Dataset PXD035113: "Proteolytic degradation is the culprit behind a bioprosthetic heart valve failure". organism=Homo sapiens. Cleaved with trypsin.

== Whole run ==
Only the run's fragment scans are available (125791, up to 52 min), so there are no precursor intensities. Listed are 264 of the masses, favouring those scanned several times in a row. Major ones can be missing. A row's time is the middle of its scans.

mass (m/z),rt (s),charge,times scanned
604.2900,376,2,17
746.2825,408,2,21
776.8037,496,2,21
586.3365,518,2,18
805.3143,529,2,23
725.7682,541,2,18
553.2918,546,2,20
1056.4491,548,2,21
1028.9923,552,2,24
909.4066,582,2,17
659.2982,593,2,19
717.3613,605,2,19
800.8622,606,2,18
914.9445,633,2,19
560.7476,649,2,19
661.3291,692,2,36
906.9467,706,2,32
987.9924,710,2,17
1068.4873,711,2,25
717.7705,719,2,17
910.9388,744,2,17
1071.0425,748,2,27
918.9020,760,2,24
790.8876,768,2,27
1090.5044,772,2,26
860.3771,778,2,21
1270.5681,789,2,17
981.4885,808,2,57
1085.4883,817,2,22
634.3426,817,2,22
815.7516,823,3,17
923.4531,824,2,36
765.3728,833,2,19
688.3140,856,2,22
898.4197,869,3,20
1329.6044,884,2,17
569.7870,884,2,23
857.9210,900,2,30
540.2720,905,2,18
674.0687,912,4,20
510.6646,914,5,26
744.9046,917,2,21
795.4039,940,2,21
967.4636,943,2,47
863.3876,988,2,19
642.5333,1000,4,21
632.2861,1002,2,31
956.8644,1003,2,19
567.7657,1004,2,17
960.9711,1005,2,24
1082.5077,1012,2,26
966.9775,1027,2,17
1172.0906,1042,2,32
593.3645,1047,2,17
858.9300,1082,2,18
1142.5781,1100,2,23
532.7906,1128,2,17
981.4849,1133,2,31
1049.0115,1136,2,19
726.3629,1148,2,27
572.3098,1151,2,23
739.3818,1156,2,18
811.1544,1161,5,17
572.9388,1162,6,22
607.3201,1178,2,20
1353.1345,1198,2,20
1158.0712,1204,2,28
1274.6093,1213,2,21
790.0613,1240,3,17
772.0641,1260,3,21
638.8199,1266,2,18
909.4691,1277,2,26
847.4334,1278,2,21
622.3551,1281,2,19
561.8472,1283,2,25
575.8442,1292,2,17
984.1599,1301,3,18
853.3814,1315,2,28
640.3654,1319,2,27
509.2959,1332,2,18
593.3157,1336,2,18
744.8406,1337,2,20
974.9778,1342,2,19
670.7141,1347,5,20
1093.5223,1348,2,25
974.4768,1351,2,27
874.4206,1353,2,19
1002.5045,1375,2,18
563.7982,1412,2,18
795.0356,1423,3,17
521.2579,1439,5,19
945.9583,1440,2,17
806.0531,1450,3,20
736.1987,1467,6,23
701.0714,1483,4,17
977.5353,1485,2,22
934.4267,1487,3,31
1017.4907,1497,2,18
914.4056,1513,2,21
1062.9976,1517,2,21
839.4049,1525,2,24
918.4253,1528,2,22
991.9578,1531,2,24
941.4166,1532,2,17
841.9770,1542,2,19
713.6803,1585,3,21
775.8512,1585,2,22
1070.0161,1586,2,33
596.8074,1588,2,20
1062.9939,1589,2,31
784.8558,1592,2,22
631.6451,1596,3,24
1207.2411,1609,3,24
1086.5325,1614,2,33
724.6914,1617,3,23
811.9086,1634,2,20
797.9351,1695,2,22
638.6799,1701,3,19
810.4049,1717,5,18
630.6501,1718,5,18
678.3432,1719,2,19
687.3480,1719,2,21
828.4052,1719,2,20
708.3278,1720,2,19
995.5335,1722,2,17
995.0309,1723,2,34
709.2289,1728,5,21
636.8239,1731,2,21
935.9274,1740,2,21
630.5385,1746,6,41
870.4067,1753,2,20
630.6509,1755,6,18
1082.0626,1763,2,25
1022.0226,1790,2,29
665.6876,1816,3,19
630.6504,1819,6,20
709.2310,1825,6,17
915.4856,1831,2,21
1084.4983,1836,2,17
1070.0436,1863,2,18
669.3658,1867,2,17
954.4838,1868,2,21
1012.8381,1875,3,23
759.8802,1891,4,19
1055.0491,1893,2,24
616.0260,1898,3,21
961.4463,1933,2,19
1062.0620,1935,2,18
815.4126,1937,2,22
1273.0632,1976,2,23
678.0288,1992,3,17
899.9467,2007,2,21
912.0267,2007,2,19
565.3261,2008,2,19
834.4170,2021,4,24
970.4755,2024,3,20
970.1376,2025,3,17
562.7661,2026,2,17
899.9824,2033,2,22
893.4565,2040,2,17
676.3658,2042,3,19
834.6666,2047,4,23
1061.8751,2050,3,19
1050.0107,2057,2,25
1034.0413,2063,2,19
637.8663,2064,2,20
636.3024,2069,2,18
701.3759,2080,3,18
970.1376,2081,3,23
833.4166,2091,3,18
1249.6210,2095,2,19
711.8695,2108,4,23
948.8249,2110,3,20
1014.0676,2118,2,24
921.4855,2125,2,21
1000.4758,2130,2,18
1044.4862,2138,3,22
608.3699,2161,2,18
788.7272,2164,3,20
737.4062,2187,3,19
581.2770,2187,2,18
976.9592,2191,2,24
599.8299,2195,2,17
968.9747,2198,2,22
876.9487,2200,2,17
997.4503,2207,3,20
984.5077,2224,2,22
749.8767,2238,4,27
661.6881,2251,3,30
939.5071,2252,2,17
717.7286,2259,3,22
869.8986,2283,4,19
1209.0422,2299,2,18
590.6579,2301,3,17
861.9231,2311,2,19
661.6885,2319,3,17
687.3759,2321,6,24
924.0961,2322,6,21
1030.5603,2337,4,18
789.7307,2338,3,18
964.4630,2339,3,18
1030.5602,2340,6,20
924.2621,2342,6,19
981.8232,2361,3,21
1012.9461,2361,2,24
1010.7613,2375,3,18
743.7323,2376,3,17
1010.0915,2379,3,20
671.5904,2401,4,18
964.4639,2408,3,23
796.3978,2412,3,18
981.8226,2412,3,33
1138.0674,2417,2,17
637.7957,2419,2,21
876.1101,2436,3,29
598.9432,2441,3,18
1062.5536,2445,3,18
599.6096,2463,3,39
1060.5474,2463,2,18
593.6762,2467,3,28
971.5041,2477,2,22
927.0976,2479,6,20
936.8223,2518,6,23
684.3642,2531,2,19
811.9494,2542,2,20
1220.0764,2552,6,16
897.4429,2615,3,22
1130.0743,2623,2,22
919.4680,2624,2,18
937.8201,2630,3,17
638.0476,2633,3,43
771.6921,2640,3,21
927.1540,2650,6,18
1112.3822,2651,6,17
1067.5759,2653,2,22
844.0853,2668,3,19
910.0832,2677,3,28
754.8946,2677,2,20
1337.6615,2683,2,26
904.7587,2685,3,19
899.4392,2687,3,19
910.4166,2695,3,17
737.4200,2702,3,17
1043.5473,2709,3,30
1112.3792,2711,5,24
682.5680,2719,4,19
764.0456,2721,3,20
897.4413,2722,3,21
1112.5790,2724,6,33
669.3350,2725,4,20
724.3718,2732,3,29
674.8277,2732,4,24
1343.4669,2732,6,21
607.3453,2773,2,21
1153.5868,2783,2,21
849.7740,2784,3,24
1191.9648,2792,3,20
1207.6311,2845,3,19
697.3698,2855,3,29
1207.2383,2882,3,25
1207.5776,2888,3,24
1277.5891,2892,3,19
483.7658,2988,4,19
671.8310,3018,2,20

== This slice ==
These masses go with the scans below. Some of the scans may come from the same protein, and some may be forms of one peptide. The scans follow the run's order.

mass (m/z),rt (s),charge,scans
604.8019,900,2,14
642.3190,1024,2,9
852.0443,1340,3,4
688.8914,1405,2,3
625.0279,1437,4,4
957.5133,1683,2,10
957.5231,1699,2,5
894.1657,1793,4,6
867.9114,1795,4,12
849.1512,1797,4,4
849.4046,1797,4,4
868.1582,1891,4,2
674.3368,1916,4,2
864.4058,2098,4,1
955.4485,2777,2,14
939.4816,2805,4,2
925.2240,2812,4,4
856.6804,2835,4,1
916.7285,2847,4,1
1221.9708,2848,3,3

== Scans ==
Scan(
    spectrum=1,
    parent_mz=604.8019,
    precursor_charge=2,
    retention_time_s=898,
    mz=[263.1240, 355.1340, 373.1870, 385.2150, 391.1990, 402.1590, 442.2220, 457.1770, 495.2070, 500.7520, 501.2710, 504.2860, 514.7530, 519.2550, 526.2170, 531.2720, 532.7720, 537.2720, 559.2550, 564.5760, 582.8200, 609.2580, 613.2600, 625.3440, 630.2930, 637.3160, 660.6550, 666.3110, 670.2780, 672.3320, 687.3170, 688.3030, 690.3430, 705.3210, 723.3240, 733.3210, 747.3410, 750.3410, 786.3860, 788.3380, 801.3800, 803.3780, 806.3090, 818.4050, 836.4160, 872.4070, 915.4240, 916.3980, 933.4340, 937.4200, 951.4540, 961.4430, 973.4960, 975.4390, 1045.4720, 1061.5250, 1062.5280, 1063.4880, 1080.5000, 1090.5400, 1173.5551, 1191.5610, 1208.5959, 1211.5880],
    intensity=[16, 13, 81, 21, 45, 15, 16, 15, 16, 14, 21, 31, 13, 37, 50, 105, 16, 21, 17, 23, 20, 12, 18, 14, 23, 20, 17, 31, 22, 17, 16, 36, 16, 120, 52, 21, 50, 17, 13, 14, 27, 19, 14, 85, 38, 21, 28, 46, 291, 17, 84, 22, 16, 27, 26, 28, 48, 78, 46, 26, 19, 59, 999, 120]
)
Labelled peaks: no assignments
Best candidate: unassigned

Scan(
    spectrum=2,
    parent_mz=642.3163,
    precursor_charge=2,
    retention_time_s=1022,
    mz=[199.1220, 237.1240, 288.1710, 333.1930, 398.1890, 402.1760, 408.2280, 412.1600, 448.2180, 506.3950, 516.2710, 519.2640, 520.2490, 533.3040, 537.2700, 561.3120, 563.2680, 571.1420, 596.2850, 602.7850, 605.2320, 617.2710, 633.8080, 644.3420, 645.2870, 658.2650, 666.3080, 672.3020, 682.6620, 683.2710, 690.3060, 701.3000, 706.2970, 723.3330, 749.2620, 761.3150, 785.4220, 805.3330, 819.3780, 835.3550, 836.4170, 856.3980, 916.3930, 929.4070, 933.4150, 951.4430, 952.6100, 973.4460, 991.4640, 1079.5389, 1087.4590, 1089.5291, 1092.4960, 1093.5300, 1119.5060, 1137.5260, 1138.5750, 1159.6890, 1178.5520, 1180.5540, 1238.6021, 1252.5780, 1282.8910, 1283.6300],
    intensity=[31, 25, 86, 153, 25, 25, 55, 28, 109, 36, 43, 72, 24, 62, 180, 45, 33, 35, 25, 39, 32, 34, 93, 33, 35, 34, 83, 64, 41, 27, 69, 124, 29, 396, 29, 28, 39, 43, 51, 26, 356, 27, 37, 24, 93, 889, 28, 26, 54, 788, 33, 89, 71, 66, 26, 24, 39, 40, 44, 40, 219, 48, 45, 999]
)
Labelled peaks: 408.2280: y3 +NFK; 537.2700: y4 +E; 666.3080: y5 +E; 723.3330: y6 +G; 836.4170: y7 +L; 951.4430: y8 +D; 1079.5389: y9 +K; 333.1930: b2 +[Carbamidomethyl]-FK; 448.2180: b3 +D; 1137.5260: b9; 519.2640: y4-H2O; 1119.5060: b9-H2O; 633.8080: precursor-NH3++; 1283.6300: precursor
Best candidate: [Carbamidomethyl]-FKDLGEENFK - 85%
From: Albumin (ALB, P02768)

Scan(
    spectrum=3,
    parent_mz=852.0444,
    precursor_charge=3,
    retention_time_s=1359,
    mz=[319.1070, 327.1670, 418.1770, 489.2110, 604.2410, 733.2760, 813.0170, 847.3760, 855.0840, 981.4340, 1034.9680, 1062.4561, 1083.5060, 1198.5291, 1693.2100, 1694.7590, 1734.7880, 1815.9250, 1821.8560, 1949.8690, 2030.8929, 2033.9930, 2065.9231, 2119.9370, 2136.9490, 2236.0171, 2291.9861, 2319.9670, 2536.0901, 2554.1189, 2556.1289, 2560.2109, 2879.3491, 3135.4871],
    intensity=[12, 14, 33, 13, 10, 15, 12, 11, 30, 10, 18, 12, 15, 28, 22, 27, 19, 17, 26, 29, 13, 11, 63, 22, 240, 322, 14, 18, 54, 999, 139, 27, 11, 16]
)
Labelled peaks: 1734.7880: y15; 1821.8560: y16 +S; 2065.9231: y18 +DE; 2136.9490: y19 +A; 2236.0171: y20 +V; 1198.5291: y21++ +C[Carbamidomethyl]; 319.1070: b2 +[Carbamidomethyl]-TC[Carbamidomethyl]; 418.1770: b3 +V; 489.2110: b4 +A; 604.2410: b5 +D; 733.2760: b6 +E; 2119.9370: y19-NH3; 2554.1189: precursor
Best candidate: [Carbamidomethyl]-TC[Carbamidomethyl]VADESAENC[Carbamidomethyl]DKSLHTLFGDK - 35%
From: Albumin (ALB, P02768), if the peptide is right

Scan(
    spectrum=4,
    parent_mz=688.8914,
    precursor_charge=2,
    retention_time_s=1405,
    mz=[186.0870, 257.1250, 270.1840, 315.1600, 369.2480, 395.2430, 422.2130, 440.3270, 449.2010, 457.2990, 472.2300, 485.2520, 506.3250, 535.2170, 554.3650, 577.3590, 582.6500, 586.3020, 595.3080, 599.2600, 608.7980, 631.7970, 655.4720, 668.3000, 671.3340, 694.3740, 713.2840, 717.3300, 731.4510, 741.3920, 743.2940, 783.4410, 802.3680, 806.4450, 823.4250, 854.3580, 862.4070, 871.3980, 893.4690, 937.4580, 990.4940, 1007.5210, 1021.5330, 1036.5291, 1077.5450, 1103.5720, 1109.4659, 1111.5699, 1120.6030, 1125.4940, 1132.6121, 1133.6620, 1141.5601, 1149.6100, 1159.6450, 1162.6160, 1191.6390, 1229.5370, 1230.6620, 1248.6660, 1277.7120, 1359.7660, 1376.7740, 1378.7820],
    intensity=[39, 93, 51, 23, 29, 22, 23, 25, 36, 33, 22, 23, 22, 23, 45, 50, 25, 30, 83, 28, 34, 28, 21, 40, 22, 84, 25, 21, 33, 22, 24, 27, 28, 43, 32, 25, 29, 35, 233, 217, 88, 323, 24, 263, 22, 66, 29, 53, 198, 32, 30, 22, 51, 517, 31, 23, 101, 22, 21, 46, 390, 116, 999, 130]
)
Labelled peaks: 595.3080: y5; 694.3740: y6 +V; 823.4250: y7 +E; 937.4580: y8 +N; 1036.5291: y9 +V; 1149.6100: y10 +L; 1277.7120: y11 +K; 440.3270: b4; 554.3650: b5 +N; 1159.6450: b10; 1230.6620: b11 +A; 1376.7740: precursor; 449.2010: TEFA internal
Best candidate: VKLVNEVTEFAK - 99%
From: Albumin (ALB, P02768)

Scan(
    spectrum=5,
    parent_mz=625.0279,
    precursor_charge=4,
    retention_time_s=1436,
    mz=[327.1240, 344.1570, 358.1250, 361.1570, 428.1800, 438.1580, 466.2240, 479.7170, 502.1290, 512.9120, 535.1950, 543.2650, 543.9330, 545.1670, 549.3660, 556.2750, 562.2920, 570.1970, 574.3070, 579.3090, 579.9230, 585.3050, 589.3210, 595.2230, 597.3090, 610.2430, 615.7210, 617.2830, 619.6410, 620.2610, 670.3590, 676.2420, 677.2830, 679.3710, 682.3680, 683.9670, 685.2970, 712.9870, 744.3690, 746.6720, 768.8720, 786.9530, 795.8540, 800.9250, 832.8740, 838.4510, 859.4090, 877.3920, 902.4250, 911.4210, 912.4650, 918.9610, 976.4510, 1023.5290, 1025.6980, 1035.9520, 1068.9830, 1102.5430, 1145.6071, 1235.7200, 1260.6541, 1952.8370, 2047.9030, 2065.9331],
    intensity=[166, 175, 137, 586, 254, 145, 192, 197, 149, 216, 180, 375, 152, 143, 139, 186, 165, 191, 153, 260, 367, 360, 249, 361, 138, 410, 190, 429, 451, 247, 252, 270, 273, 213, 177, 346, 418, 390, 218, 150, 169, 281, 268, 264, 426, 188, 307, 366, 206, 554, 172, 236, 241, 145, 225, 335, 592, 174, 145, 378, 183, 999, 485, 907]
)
Labelled peaks: 466.2240: y4; 579.3090: y5 +L; 1260.6541: y11; 911.4210: y16++; 2065.9331: y18 +DE; 1068.9830: y19++ +A; 712.9870: y19+++; 361.1570: b3 +TC[Carbamidomethyl]V; 562.2920: y5-NH3; 859.4090: y15-NH3++; 902.4250: y16-H2O++; 2047.9030: y18-H2O
Best candidate: TC[Carbamidomethyl]VADESAENC[Carbamidomethyl]DKSLHTLFGDK - 90%
From: Albumin (ALB, P02768)

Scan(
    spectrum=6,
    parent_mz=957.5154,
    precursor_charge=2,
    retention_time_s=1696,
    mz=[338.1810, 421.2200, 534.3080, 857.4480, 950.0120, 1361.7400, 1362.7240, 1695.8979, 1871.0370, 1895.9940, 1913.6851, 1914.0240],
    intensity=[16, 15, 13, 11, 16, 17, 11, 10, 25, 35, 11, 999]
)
Labelled peaks: 1362.7240: y12; 857.4480: y15++ +HTL; 338.1810: b3 +SLH; 1695.8979: y15-H2O; 421.2200: b4-H2O; 534.3080: b5-H2O; 1914.0240: precursor
Best candidate: SLHTLFGDKLC[Carbamidomethyl]T[Dehydrated]VATLR - 10% or SLHTLFGDKLC[Carbamidomethyl]TVAT[Dehydrated]LR - 10% or SLHTLFGD[Dehydrated]KLC[Carbamidomethyl]TVATLR - 5% or SLHT[Dehydrated]LFGDKLC[Carbamidomethyl]TVATLR - 5%
From: Albumin (ALB, P02768), if the peptide is right

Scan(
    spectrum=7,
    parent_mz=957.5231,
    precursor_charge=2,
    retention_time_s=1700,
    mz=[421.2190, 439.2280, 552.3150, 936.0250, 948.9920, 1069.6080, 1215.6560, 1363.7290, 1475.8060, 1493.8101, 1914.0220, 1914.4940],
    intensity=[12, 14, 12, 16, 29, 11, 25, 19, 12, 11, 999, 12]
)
Labelled peaks: 1215.6560: y11; 1475.8060: y13 +LF; 439.2280: b4; 552.3150: b5 +L; 421.2190: b4-H2O; 948.9920: precursor-NH3++; 1914.0220: precursor
Best candidate: SLHTLFGDKLC[Carbamidomethyl]T[Dehydrated]VATLR - 15% or SLHTLFGDKLC[Carbamidomethyl]TVAT[Dehydrated]LR - 15% or SLHTLFGD[Dehydrated]KLC[Carbamidomethyl]TVATLR - 10%
From: Albumin (ALB, P02768), if the peptide is right

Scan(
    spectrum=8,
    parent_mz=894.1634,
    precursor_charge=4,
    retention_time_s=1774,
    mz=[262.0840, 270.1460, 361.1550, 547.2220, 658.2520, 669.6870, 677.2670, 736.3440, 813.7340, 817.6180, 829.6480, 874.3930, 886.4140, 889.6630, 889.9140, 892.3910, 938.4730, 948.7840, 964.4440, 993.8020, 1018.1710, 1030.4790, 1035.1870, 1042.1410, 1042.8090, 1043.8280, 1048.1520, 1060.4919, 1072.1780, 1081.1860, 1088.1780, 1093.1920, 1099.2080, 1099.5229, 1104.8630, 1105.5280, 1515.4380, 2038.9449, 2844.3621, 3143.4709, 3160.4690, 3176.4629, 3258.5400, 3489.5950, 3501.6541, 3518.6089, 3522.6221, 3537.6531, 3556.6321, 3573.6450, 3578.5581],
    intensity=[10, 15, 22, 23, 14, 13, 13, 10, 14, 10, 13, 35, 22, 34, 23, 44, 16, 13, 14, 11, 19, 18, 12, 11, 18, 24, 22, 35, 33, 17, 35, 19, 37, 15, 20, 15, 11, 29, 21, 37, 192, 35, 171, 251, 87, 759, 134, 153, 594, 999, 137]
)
Labelled peaks: no assignments
Best candidate: none found

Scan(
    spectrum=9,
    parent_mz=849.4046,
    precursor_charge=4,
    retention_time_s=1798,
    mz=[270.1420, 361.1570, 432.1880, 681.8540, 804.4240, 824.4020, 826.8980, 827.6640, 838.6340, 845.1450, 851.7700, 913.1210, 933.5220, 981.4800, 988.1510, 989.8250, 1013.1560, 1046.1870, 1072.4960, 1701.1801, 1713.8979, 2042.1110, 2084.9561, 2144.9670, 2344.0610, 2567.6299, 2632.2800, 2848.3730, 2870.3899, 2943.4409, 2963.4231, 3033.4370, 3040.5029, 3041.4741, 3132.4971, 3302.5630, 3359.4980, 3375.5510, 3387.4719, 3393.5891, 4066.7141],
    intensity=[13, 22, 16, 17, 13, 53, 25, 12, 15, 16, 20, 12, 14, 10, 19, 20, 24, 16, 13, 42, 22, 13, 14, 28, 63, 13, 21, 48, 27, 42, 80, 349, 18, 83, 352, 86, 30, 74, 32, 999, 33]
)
Labelled peaks: 933.5220: y8; 2632.2800: y23; 2848.3730: y25 +ES; 2963.4231: y26 +D; 361.1570: b3 +TC[Carbamidomethyl]V; 432.1880: b4 +A; 681.8540: y12-H2O++; 1713.8979: y15-H2O; 2042.1110: y18-H2O; 845.1450: precursor-NH3++++
Best candidate: TC[Carbamidomethyl]VADESAEN[Ammonia-loss]C[Carbamidomethyl]DKSLHTLFGDKLC[Carbamidomethyl]TVATLR - 30%
From: Albumin (ALB, P02768), if the peptide is right

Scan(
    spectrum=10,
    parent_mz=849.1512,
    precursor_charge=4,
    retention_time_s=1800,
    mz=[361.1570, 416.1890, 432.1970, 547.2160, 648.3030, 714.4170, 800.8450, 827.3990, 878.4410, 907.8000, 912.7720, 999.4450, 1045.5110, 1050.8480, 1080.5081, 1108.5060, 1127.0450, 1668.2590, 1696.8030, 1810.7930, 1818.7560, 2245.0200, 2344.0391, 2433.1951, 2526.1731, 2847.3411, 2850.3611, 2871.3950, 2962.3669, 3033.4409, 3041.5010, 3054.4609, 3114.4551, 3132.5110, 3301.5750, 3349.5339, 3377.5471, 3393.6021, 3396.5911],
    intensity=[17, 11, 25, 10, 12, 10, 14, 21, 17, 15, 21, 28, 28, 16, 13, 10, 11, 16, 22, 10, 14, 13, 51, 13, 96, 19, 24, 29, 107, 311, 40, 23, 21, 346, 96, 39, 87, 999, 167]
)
Labelled peaks: no assignments
Best candidate: unidentified

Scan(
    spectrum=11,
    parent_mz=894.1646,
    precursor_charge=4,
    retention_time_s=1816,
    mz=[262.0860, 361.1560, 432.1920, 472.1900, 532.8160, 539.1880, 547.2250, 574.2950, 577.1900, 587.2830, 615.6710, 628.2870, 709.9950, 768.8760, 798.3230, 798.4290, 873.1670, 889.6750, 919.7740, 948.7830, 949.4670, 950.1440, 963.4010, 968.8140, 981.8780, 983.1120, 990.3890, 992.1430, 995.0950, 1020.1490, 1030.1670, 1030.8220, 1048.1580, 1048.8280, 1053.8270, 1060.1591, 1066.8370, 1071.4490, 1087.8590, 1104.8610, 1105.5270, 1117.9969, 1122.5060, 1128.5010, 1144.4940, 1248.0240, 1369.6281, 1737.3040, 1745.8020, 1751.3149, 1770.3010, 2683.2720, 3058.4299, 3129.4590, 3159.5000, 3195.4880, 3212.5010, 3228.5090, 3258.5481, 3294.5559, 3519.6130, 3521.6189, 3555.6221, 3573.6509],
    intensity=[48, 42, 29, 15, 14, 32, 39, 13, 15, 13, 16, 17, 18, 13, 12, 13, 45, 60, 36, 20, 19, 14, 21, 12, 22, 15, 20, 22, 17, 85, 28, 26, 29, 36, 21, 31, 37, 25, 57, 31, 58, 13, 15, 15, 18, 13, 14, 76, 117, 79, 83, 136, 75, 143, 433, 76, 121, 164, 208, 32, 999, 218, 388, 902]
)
Labelled peaks: no assignments
Best candidate: unassigned

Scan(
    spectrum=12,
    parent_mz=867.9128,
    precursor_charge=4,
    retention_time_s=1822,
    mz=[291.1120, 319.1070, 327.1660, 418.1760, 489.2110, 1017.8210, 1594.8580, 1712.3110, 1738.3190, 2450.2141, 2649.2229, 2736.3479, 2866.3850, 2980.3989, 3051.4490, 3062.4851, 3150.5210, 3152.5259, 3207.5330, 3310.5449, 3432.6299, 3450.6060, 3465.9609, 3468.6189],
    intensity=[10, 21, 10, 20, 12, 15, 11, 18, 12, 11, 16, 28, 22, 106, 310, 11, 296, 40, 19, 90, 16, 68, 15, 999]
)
Labelled peaks: 1594.8580: y14; 2736.3479: y24; 2980.3989: y26 +DE; 3051.4490: y27 +A; 1017.8210: y27+++; 3150.5210: y28 +V; 3310.5449: y29 +C[Carbamidomethyl]; 319.1070: b2 +[Carbamidomethyl]-TC[Carbamidomethyl]; 418.1760: b3 +V; 489.2110: b4 +A; 291.1120: a2; 3468.6189: precursor
Best candidate: [Carbamidomethyl]-TC[Carbamidomethyl]VADESAENC[Carbamidomethyl]DKSLHTLFGDKLC[Carbamidomethyl]TVATLR - 40%
From: Albumin (ALB, P02768), if the peptide is right

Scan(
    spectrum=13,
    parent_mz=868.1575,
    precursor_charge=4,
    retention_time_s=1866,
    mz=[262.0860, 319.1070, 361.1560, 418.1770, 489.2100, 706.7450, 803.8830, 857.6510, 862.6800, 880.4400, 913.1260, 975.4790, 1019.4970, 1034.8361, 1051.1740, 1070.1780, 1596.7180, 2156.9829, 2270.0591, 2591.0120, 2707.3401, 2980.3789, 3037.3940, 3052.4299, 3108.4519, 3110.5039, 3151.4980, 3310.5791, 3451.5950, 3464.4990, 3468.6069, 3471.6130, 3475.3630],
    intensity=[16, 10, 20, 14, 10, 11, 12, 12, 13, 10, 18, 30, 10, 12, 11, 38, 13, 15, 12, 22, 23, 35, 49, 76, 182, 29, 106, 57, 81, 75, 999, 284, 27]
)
Labelled peaks: no assignments
Best candidate: unidentified

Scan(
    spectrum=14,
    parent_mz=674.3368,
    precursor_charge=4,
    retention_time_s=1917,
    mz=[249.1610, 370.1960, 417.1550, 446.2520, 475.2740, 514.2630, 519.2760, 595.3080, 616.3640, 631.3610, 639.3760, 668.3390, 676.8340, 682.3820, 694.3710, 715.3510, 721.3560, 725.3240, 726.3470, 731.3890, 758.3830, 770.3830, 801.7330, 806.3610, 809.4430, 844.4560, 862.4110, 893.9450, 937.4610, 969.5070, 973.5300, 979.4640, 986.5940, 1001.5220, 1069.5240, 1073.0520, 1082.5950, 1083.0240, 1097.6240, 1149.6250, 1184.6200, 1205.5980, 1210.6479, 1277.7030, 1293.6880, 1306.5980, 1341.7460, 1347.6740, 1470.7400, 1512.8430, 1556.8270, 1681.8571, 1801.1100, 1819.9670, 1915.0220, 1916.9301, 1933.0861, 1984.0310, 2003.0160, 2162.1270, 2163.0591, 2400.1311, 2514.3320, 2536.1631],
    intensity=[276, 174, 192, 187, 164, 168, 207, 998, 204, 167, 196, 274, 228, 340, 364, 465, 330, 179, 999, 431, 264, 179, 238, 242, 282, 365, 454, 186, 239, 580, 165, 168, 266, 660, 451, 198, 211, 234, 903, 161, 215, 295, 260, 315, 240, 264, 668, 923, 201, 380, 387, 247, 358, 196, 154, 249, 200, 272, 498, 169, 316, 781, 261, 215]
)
Relative to scan 4, the neutral mass is about 1317.55 Da heavier. Recurring here: that scan's y5, y6, y8, y10 and y11.
Labelled peaks: 595.3080: y5; 694.3710: y6 +V; 937.4610: y8 +NE; 1149.6250: y10 +LV; 1277.7030: y11 +K; 1001.5220: y17++; 721.3560: y18+++ +C[Carbamidomethyl]; 1984.0310: y17-H2O; 2400.1311: y20-H2O; 249.1610: a2; 417.1550: QQC[Carbamidomethyl] internal; 725.3240: PFEDHV internal
Best candidate: YLQQC[Carbamidomethyl]PFEDHVKLVNEVTEFAK - 90%
From: Albumin (ALB, P02768)

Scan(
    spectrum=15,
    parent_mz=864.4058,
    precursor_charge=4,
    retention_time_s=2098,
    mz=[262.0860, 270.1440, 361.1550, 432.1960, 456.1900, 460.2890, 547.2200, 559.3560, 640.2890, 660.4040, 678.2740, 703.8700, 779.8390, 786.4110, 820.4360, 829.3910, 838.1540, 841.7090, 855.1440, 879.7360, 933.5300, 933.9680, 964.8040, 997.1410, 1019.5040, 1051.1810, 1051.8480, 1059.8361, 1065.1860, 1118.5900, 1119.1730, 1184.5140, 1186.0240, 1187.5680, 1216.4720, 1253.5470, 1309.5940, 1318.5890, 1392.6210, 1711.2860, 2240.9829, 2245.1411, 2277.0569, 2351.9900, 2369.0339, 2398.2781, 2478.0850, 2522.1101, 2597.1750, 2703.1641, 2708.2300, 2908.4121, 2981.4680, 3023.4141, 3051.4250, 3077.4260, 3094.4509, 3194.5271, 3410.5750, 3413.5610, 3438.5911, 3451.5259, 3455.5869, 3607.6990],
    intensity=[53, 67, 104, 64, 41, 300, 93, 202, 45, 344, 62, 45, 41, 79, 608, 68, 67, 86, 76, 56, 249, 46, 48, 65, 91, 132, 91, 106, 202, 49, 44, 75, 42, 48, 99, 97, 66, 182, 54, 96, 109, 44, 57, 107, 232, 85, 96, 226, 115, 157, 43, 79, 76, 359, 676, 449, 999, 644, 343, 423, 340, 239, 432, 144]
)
Labelled peaks: 460.2890: y4; 559.3560: y5 +V; 660.4040: y6 +T; 820.4360: y7 +C[Carbamidomethyl]; 933.5300: y8 +L; 2908.4121: y25; 3023.4141: y26 +D; 3094.4509: y27 +A; 1065.1860: y28+++ +V; 262.0860: b2 +TC[Carbamidomethyl]; 361.1550: b3 +V; 432.1960: b4 +A; 547.2200: b5 +D; 2522.1101: b22; 703.8700: y12-NH3++; 3077.4260: y27-NH3; 1309.5940: b23-NH3++
Best candidate: TC[Carbamidomethyl]VADESAENC[Carbamidomethyl]DKSLHTLFGDK[Carbamyl]LC[Carbamidomethyl]TVATLR - 30% or TC[Carbamidomethyl]VADESAENC[Carbamidomethyl]DK[Carbamyl]SLHTLFGDKLC[Carbamidomethyl]TVATLR - 5%
From: Albumin (ALB, P02768), if the peptide is right

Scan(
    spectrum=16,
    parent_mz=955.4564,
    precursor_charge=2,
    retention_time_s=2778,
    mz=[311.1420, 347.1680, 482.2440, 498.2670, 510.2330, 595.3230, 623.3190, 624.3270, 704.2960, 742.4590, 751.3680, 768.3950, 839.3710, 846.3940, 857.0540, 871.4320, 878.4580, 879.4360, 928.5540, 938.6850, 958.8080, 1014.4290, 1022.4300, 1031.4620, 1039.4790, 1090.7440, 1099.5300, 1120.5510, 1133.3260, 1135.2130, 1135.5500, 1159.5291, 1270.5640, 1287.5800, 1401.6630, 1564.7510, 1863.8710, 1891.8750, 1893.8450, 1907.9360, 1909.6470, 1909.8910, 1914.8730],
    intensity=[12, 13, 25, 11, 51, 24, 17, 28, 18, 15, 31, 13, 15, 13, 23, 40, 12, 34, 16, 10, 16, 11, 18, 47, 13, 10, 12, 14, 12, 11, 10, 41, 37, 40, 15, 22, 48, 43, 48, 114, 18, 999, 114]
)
Labelled peaks: 498.2670: y4; 871.4320: y7 +PFE; 1031.4620: y8 +C[Carbamidomethyl]; 1159.5291: y9 +Q; 1287.5800: y10 +Q; 846.3940: y13++ +QYL; 347.1680: b3 +FAQ; 510.2330: b4 +Y; 623.3190: b5 +L; 751.3680: b6 +Q; 879.4360: b7 +Q; 1039.4790: b8 +C[Carbamidomethyl]; 1014.4290: y8-NH3; 1270.5640: y10-NH3; 1022.4300: b8-NH3; 595.3230: a5; 1909.8910: precursor
Best candidate: FAQYLQQC[Carbamidomethyl]PFEDHVK - 90%
From: Albumin (ALB, P02768)

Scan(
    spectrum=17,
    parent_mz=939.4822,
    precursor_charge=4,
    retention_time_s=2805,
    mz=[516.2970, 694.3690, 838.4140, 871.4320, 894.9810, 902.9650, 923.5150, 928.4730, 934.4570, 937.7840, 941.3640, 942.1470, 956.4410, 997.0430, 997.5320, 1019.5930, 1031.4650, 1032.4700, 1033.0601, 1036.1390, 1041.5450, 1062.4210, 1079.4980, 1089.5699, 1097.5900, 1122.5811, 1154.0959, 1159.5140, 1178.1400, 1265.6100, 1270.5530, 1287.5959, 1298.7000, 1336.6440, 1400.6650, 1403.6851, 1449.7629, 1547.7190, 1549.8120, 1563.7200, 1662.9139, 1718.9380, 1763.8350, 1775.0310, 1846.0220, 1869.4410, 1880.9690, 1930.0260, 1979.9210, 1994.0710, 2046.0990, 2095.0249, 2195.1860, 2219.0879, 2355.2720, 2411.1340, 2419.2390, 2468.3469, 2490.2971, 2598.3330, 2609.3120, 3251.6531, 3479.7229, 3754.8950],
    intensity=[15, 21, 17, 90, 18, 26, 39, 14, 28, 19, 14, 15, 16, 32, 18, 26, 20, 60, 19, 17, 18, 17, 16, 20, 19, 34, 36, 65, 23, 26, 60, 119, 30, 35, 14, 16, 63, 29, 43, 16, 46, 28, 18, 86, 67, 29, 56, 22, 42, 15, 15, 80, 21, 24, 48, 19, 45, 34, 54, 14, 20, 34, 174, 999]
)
Labelled peaks: 871.4320: y7; 1031.4650: y8 +C[Carbamidomethyl]; 1159.5140: y9 +Q; 1287.5959: y10 +Q; 1400.6650: y11 +L; 1563.7200: y12 +Y; 2419.2390: y20; 2490.2971: y21 +A; 1265.6100: b10; 1336.6440: b11 +A; 1449.7629: b12 +L; 1846.0220: b16; 923.5150: b16++; 997.0430: b17++ +F; 2355.2720: b20 +AQY; 1178.1400: b20++; 2468.3469: b21 +L; 1298.7000: b22++ +Q; 1270.5530: y10-NH3; 2046.0990: b18-H2O; 3754.8950: precursor
Best candidate: [Carbamidomethyl]-FKDLGEENFKALVLIAFAQYLQQC[Carbamidomethyl]PFEDHVK - 15% or FKDLGEENFK[Carbamidomethyl]ALVLIAFAQYLQQC[Carbamidomethyl]PFEDHVK - 5% or FK[Carbamidomethyl]DLGEENFKALVLIAFAQYLQQC[Carbamidomethyl]PFEDHVK - 5%
From: Albumin (ALB, P02768), if the peptide is right

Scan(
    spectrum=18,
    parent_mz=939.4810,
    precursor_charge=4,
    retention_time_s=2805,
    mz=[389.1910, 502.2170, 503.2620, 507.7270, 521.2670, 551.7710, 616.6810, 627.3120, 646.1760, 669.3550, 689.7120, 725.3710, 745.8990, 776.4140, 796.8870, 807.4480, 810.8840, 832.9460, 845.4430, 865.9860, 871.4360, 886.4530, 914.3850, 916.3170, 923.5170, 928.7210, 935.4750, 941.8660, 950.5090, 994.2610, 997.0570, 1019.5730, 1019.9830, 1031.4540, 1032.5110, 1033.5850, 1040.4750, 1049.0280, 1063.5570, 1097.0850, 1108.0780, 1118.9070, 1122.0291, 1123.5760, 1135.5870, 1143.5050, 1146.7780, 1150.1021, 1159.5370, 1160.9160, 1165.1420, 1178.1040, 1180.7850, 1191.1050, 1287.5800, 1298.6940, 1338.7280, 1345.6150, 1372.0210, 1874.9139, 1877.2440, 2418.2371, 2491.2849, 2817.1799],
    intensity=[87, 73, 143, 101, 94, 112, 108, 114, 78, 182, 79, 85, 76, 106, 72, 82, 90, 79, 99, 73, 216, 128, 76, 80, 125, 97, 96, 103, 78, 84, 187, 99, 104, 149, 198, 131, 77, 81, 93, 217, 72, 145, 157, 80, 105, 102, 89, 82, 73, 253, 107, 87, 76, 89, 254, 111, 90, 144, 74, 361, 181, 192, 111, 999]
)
Labelled peaks: 627.3120: y5; 871.4360: y7 +PF; 1031.4540: y8 +C[Carbamidomethyl]; 1159.5370: y9 +Q; 1287.5800: y10 +Q; 725.3710: b12++; 923.5170: b16++; 997.0570: b17++ +F; 1178.1040: b20++ +AQY; 1298.6940: b22++ +LQ; 507.7270: y8-NH3++
Best candidate: FK[Carbamidomethyl]DLGEENFKALVLIAFAQYLQQC[Carbamidomethyl]PFEDHVK - 10% or FKDLGEENFK[Carbamidomethyl]ALVLIAFAQYLQQC[Carbamidomethyl]PFEDHVK - 10% or [Carbamidomethyl]-FKDLGEENFKALVLIAFAQYLQQC[Carbamidomethyl]PFEDHVK - 5% or FKDLGEE[Carbamidomethyl]NFKALVLIAFAQYLQQC[Carbamidomethyl]PFEDHVK - 5%
From: Albumin (ALB, P02768), if the peptide is right

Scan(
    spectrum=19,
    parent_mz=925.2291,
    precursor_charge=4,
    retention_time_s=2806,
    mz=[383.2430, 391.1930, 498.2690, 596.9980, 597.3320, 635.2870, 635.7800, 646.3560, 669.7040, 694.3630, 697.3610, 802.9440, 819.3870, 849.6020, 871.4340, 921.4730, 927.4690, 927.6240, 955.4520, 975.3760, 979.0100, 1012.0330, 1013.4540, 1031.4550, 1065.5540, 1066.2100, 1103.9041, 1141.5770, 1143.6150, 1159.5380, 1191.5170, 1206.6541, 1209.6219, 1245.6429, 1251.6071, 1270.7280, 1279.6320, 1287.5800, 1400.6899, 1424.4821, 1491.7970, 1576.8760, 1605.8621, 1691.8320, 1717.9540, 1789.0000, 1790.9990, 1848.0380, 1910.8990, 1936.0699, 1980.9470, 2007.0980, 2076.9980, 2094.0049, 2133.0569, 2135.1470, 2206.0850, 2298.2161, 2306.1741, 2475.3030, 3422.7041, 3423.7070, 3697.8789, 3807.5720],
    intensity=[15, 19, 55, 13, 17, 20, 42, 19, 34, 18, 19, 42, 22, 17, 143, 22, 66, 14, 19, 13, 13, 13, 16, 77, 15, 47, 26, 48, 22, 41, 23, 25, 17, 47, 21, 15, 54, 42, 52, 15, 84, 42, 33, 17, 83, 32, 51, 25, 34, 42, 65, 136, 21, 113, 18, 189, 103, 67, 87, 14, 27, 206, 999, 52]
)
Relative to scan 16, the neutral mass is about 1787.99 Da heavier. The peaks in common include scan 16's y4, y7, y8, y9 and y10. Moved by the same mass: that scan's b3 to 2135.1470 (b19 here), b4 to 2298.2161 (b20 here).
Labelled peaks: 383.2430: y3 +HVK; 498.2690: y4 +D; 871.4340: y7 +PFE; 1031.4550: y8 +C[Carbamidomethyl]; 1159.5380: y9 +Q; 1287.5800: y10 +Q; 1400.6899: y11 +L; 955.4520: y15++; 1980.9470: y16 +A; 2094.0049: y17 +I; 2306.1741: y19 +VL; 1245.6429: y21++ +AL; 1065.5540: y27+++; 3422.7041: y29 +DL; 1141.5770: y29+++; 391.1930: b3 +FKD; 819.3870: b7; 1279.6320: b11; 1491.7970: b13 +LV; 802.9440: b14++ +L; 1717.9540: b15 +I; 1789.0000: b16 +A; 596.9980: b16+++; 1936.0699: b17 +F; 2007.0980: b18 +A; 669.7040: b18+++; 2135.1470: b19 +Q; 2298.2161: b20 +Y; 1013.4540: y8-H2O; 635.2870: y10-H2O++; 635.7800: y10-NH3++; 2076.9980: y17-NH3; 3697.8789: precursor; 597.3320: b16+++ M+1
Best candidate: FKDLGEENFKALVLIAFAQYLQQC[Carbamidomethyl]PFEDHVK - 90%
From: Albumin (ALB, P02768)

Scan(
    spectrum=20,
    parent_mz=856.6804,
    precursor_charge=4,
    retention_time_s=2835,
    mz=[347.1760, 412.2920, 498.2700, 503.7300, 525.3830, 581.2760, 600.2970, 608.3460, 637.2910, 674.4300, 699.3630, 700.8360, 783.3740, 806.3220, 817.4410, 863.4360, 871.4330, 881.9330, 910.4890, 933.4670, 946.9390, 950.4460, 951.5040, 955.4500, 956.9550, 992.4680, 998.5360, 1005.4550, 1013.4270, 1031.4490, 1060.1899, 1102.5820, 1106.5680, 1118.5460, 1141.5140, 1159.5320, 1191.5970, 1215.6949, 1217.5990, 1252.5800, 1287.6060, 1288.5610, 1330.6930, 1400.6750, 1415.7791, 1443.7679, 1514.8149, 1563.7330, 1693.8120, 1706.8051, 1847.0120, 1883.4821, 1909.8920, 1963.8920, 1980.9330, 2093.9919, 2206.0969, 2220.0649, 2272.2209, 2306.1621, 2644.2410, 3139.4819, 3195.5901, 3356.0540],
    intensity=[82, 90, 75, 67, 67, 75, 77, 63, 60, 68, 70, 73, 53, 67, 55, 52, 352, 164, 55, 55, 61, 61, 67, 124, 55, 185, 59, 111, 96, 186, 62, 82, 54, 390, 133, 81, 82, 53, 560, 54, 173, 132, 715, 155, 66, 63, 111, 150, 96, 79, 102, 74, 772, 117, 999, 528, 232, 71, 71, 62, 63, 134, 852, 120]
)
Against scan 19, this peptide measures about 274.19 Da lighter. Recurring here: scan 19's y7, y8, y9, y11, y15++, y16, y17 and y19. Shifted by that mass: scan 19's b11 to 1005.4550 (b9 here), b13 to 1217.5990 (b11 here), b15 to 1443.7679 (b13 here), b16 to 1514.8149 (b14 here).
Labelled peaks: 498.2700: y4; 871.4330: y7 +PFE; 1031.4490: y8 +C[Carbamidomethyl]; 1159.5320: y9 +Q; 1400.6750: y11 +LQ; 700.8360: y11++; 1563.7330: y12 +Y; 1909.8920: y15 +FAQ; 955.4500: y15++; 1980.9330: y16 +A; 2093.9919: y17 +I; 2306.1621: y19 +VL; 3195.5901: y27; 806.3220: b7; 1005.4550: b9 +KA; 1118.5460: b10 +L; 1217.5990: b11 +V; 1330.6930: b12 +L; 1443.7679: b13 +I; 1514.8149: b14 +A; 1060.1899: b27+++; 1141.5140: y9-H2O; 946.9390: y15-NH3++; 1963.8920: y16-NH3; 600.2970: b11-H2O++; 1415.7791: a13; 412.2920: KALV internal
Best candidate: DLGEEN[Deamidated]FKALVLIAFAQYLQQC[Carbamidomethyl]PFEDHVK - 85%
From: Albumin (ALB, P02768)

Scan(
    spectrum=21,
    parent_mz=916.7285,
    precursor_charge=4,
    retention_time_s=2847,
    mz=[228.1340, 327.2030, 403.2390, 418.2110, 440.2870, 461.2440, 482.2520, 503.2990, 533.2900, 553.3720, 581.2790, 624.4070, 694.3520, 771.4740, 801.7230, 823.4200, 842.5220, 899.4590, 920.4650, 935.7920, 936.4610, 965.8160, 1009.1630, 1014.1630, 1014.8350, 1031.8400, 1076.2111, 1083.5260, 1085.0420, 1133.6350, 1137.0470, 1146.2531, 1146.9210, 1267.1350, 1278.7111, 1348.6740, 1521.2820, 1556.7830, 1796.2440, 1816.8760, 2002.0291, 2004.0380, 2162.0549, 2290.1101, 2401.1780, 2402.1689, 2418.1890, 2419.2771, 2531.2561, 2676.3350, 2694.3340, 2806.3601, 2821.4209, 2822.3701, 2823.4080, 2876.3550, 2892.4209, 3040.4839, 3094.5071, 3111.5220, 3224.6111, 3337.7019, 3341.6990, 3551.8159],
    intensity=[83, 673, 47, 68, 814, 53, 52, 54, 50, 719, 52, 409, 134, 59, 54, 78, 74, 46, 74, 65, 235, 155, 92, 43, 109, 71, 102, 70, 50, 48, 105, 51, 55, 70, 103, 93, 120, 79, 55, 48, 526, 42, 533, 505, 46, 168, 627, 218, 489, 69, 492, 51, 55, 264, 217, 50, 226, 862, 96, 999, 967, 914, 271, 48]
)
Labelled peaks: 823.4200: y7; 2002.0291: y17; 2162.0549: y18 +C[Carbamidomethyl]; 2290.1101: y19 +Q; 2418.1890: y20 +Q; 2531.2561: y21 +L; 2694.3340: y22 +Y; 2822.3701: y23 +Q; 3040.4839: y25 +FA; 1014.1630: y25+++; 3111.5220: y26 +A; 3224.6111: y27 +I; 3337.7019: y28 +L; 1146.2531: y29+++ +V; 228.1340: b2 +[Carbamyl]-AL; 327.2030: b3 +V; 440.2870: b4 +L; 553.3720: b5 +I; 624.4070: b6 +A; 771.4740: b7 +F; 1133.6350: b10 +AQY; 1137.0470: y19-NH3++; 2676.3350: y22-H2O; 3094.5071: y26-NH3; 418.2110: AFAQ internal
Best candidate: [Carbamyl]-ALVLIAFAQYLQQC[Carbamidomethyl]PFEDHVKLVNEVTEFAK - 40%
From: Albumin (ALB, P02768), if the peptide is right

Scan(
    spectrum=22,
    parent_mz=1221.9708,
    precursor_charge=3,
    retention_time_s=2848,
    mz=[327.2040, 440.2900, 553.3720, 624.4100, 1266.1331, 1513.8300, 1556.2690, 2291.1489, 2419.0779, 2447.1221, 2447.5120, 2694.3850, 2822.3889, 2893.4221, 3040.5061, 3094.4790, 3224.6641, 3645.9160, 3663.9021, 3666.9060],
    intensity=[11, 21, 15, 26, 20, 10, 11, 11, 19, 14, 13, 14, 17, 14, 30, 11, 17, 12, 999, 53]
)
Labelled peaks: 1513.8300: y13; 1266.1331: y21++; 2822.3889: y23 +QY; 2893.4221: y24 +A; 3040.5061: y25 +F; 1556.2690: y26++ +A; 327.2040: b3 +[Carbamyl]-ALV; 440.2900: b4 +L; 553.3720: b5 +I; 624.4100: b6 +A; 3094.4790: y26-NH3; 3663.9021: precursor
Best candidate: [Carbamyl]-ALVLIAFAQYLQQC[Carbamidomethyl]PFEDHVKLVNEVTEFAK - 30%
From: Albumin (ALB, P02768), if the peptide is right

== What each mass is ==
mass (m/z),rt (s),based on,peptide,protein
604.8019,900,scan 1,not assigned,-
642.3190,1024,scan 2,[Carbamidomethyl]-FKDLGEENFK,ALB
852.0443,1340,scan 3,[Carbamidomethyl]-TC[Carbamidomethyl]VADESAENC[Carbamidomethyl]DKSLHTLFGDK (only a guess),"ALB, if the peptide is right"
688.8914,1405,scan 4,VKLVNEVTEFAK,ALB
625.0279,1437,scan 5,TC[Carbamidomethyl]VADESAENC[Carbamidomethyl]DKSLHTLFGDK,ALB
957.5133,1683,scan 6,SLHTLFGDKLC[Carbamidomethyl]T[Dehydrated]VATLR (only a guess),"ALB, if the peptide is right"
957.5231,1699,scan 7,SLHTLFGDKLC[Carbamidomethyl]T[Dehydrated]VATLR (only a guess),"ALB, if the peptide is right"
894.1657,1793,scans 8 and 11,not assigned,-
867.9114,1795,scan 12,[Carbamidomethyl]-TC[Carbamidomethyl]VADESAENC[Carbamidomethyl]DKSLHTLFGDKLC[Carbamidomethyl]TVATLR (only a guess),"ALB, if the peptide is right"
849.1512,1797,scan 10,not assigned,-
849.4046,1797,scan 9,TC[Carbamidomethyl]VADESAEN[Ammonia-loss]C[Carbamidomethyl]DKSLHTLFGDKLC[Carbamidomethyl]TVATLR (only a guess),"ALB, if the peptide is right"
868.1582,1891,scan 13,not assigned,-
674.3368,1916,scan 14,YLQQC[Carbamidomethyl]PFEDHVKLVNEVTEFAK,ALB
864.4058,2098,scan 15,TC[Carbamidomethyl]VADESAENC[Carbamidomethyl]DKSLHTLFGDK[Carbamyl]LC[Carbamidomethyl]TVATLR (only a guess),"ALB, if the peptide is right"
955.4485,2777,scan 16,FAQYLQQC[Carbamidomethyl]PFEDHVK,ALB
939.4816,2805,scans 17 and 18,[Carbamidomethyl]-FKDLGEENFKALVLIAFAQYLQQC[Carbamidomethyl]PFEDHVK (only a guess),"ALB, if the peptide is right"
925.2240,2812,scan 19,FKDLGEENFKALVLIAFAQYLQQC[Carbamidomethyl]PFEDHVK,ALB
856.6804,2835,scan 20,DLGEEN[Deamidated]FKALVLIAFAQYLQQC[Carbamidomethyl]PFEDHVK,ALB
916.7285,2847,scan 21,[Carbamyl]-ALVLIAFAQYLQQC[Carbamidomethyl]PFEDHVKLVNEVTEFAK (only a guess),"ALB, if the peptide is right"
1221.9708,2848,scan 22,[Carbamyl]-ALVLIAFAQYLQQC[Carbamidomethyl]PFEDHVKLVNEVTEFAK (only a guess),"ALB, if the peptide is right"

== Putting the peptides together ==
- Scans 2, 4, 5, 14, 16, 19 and 20: 7 peptides of Albumin (ALB, P02768). These scans cover residues 35-97 of its 609 residues. Scans 3, 6, 7, 9, 12, 15, 17, 18, 21 and 22 may belong here too.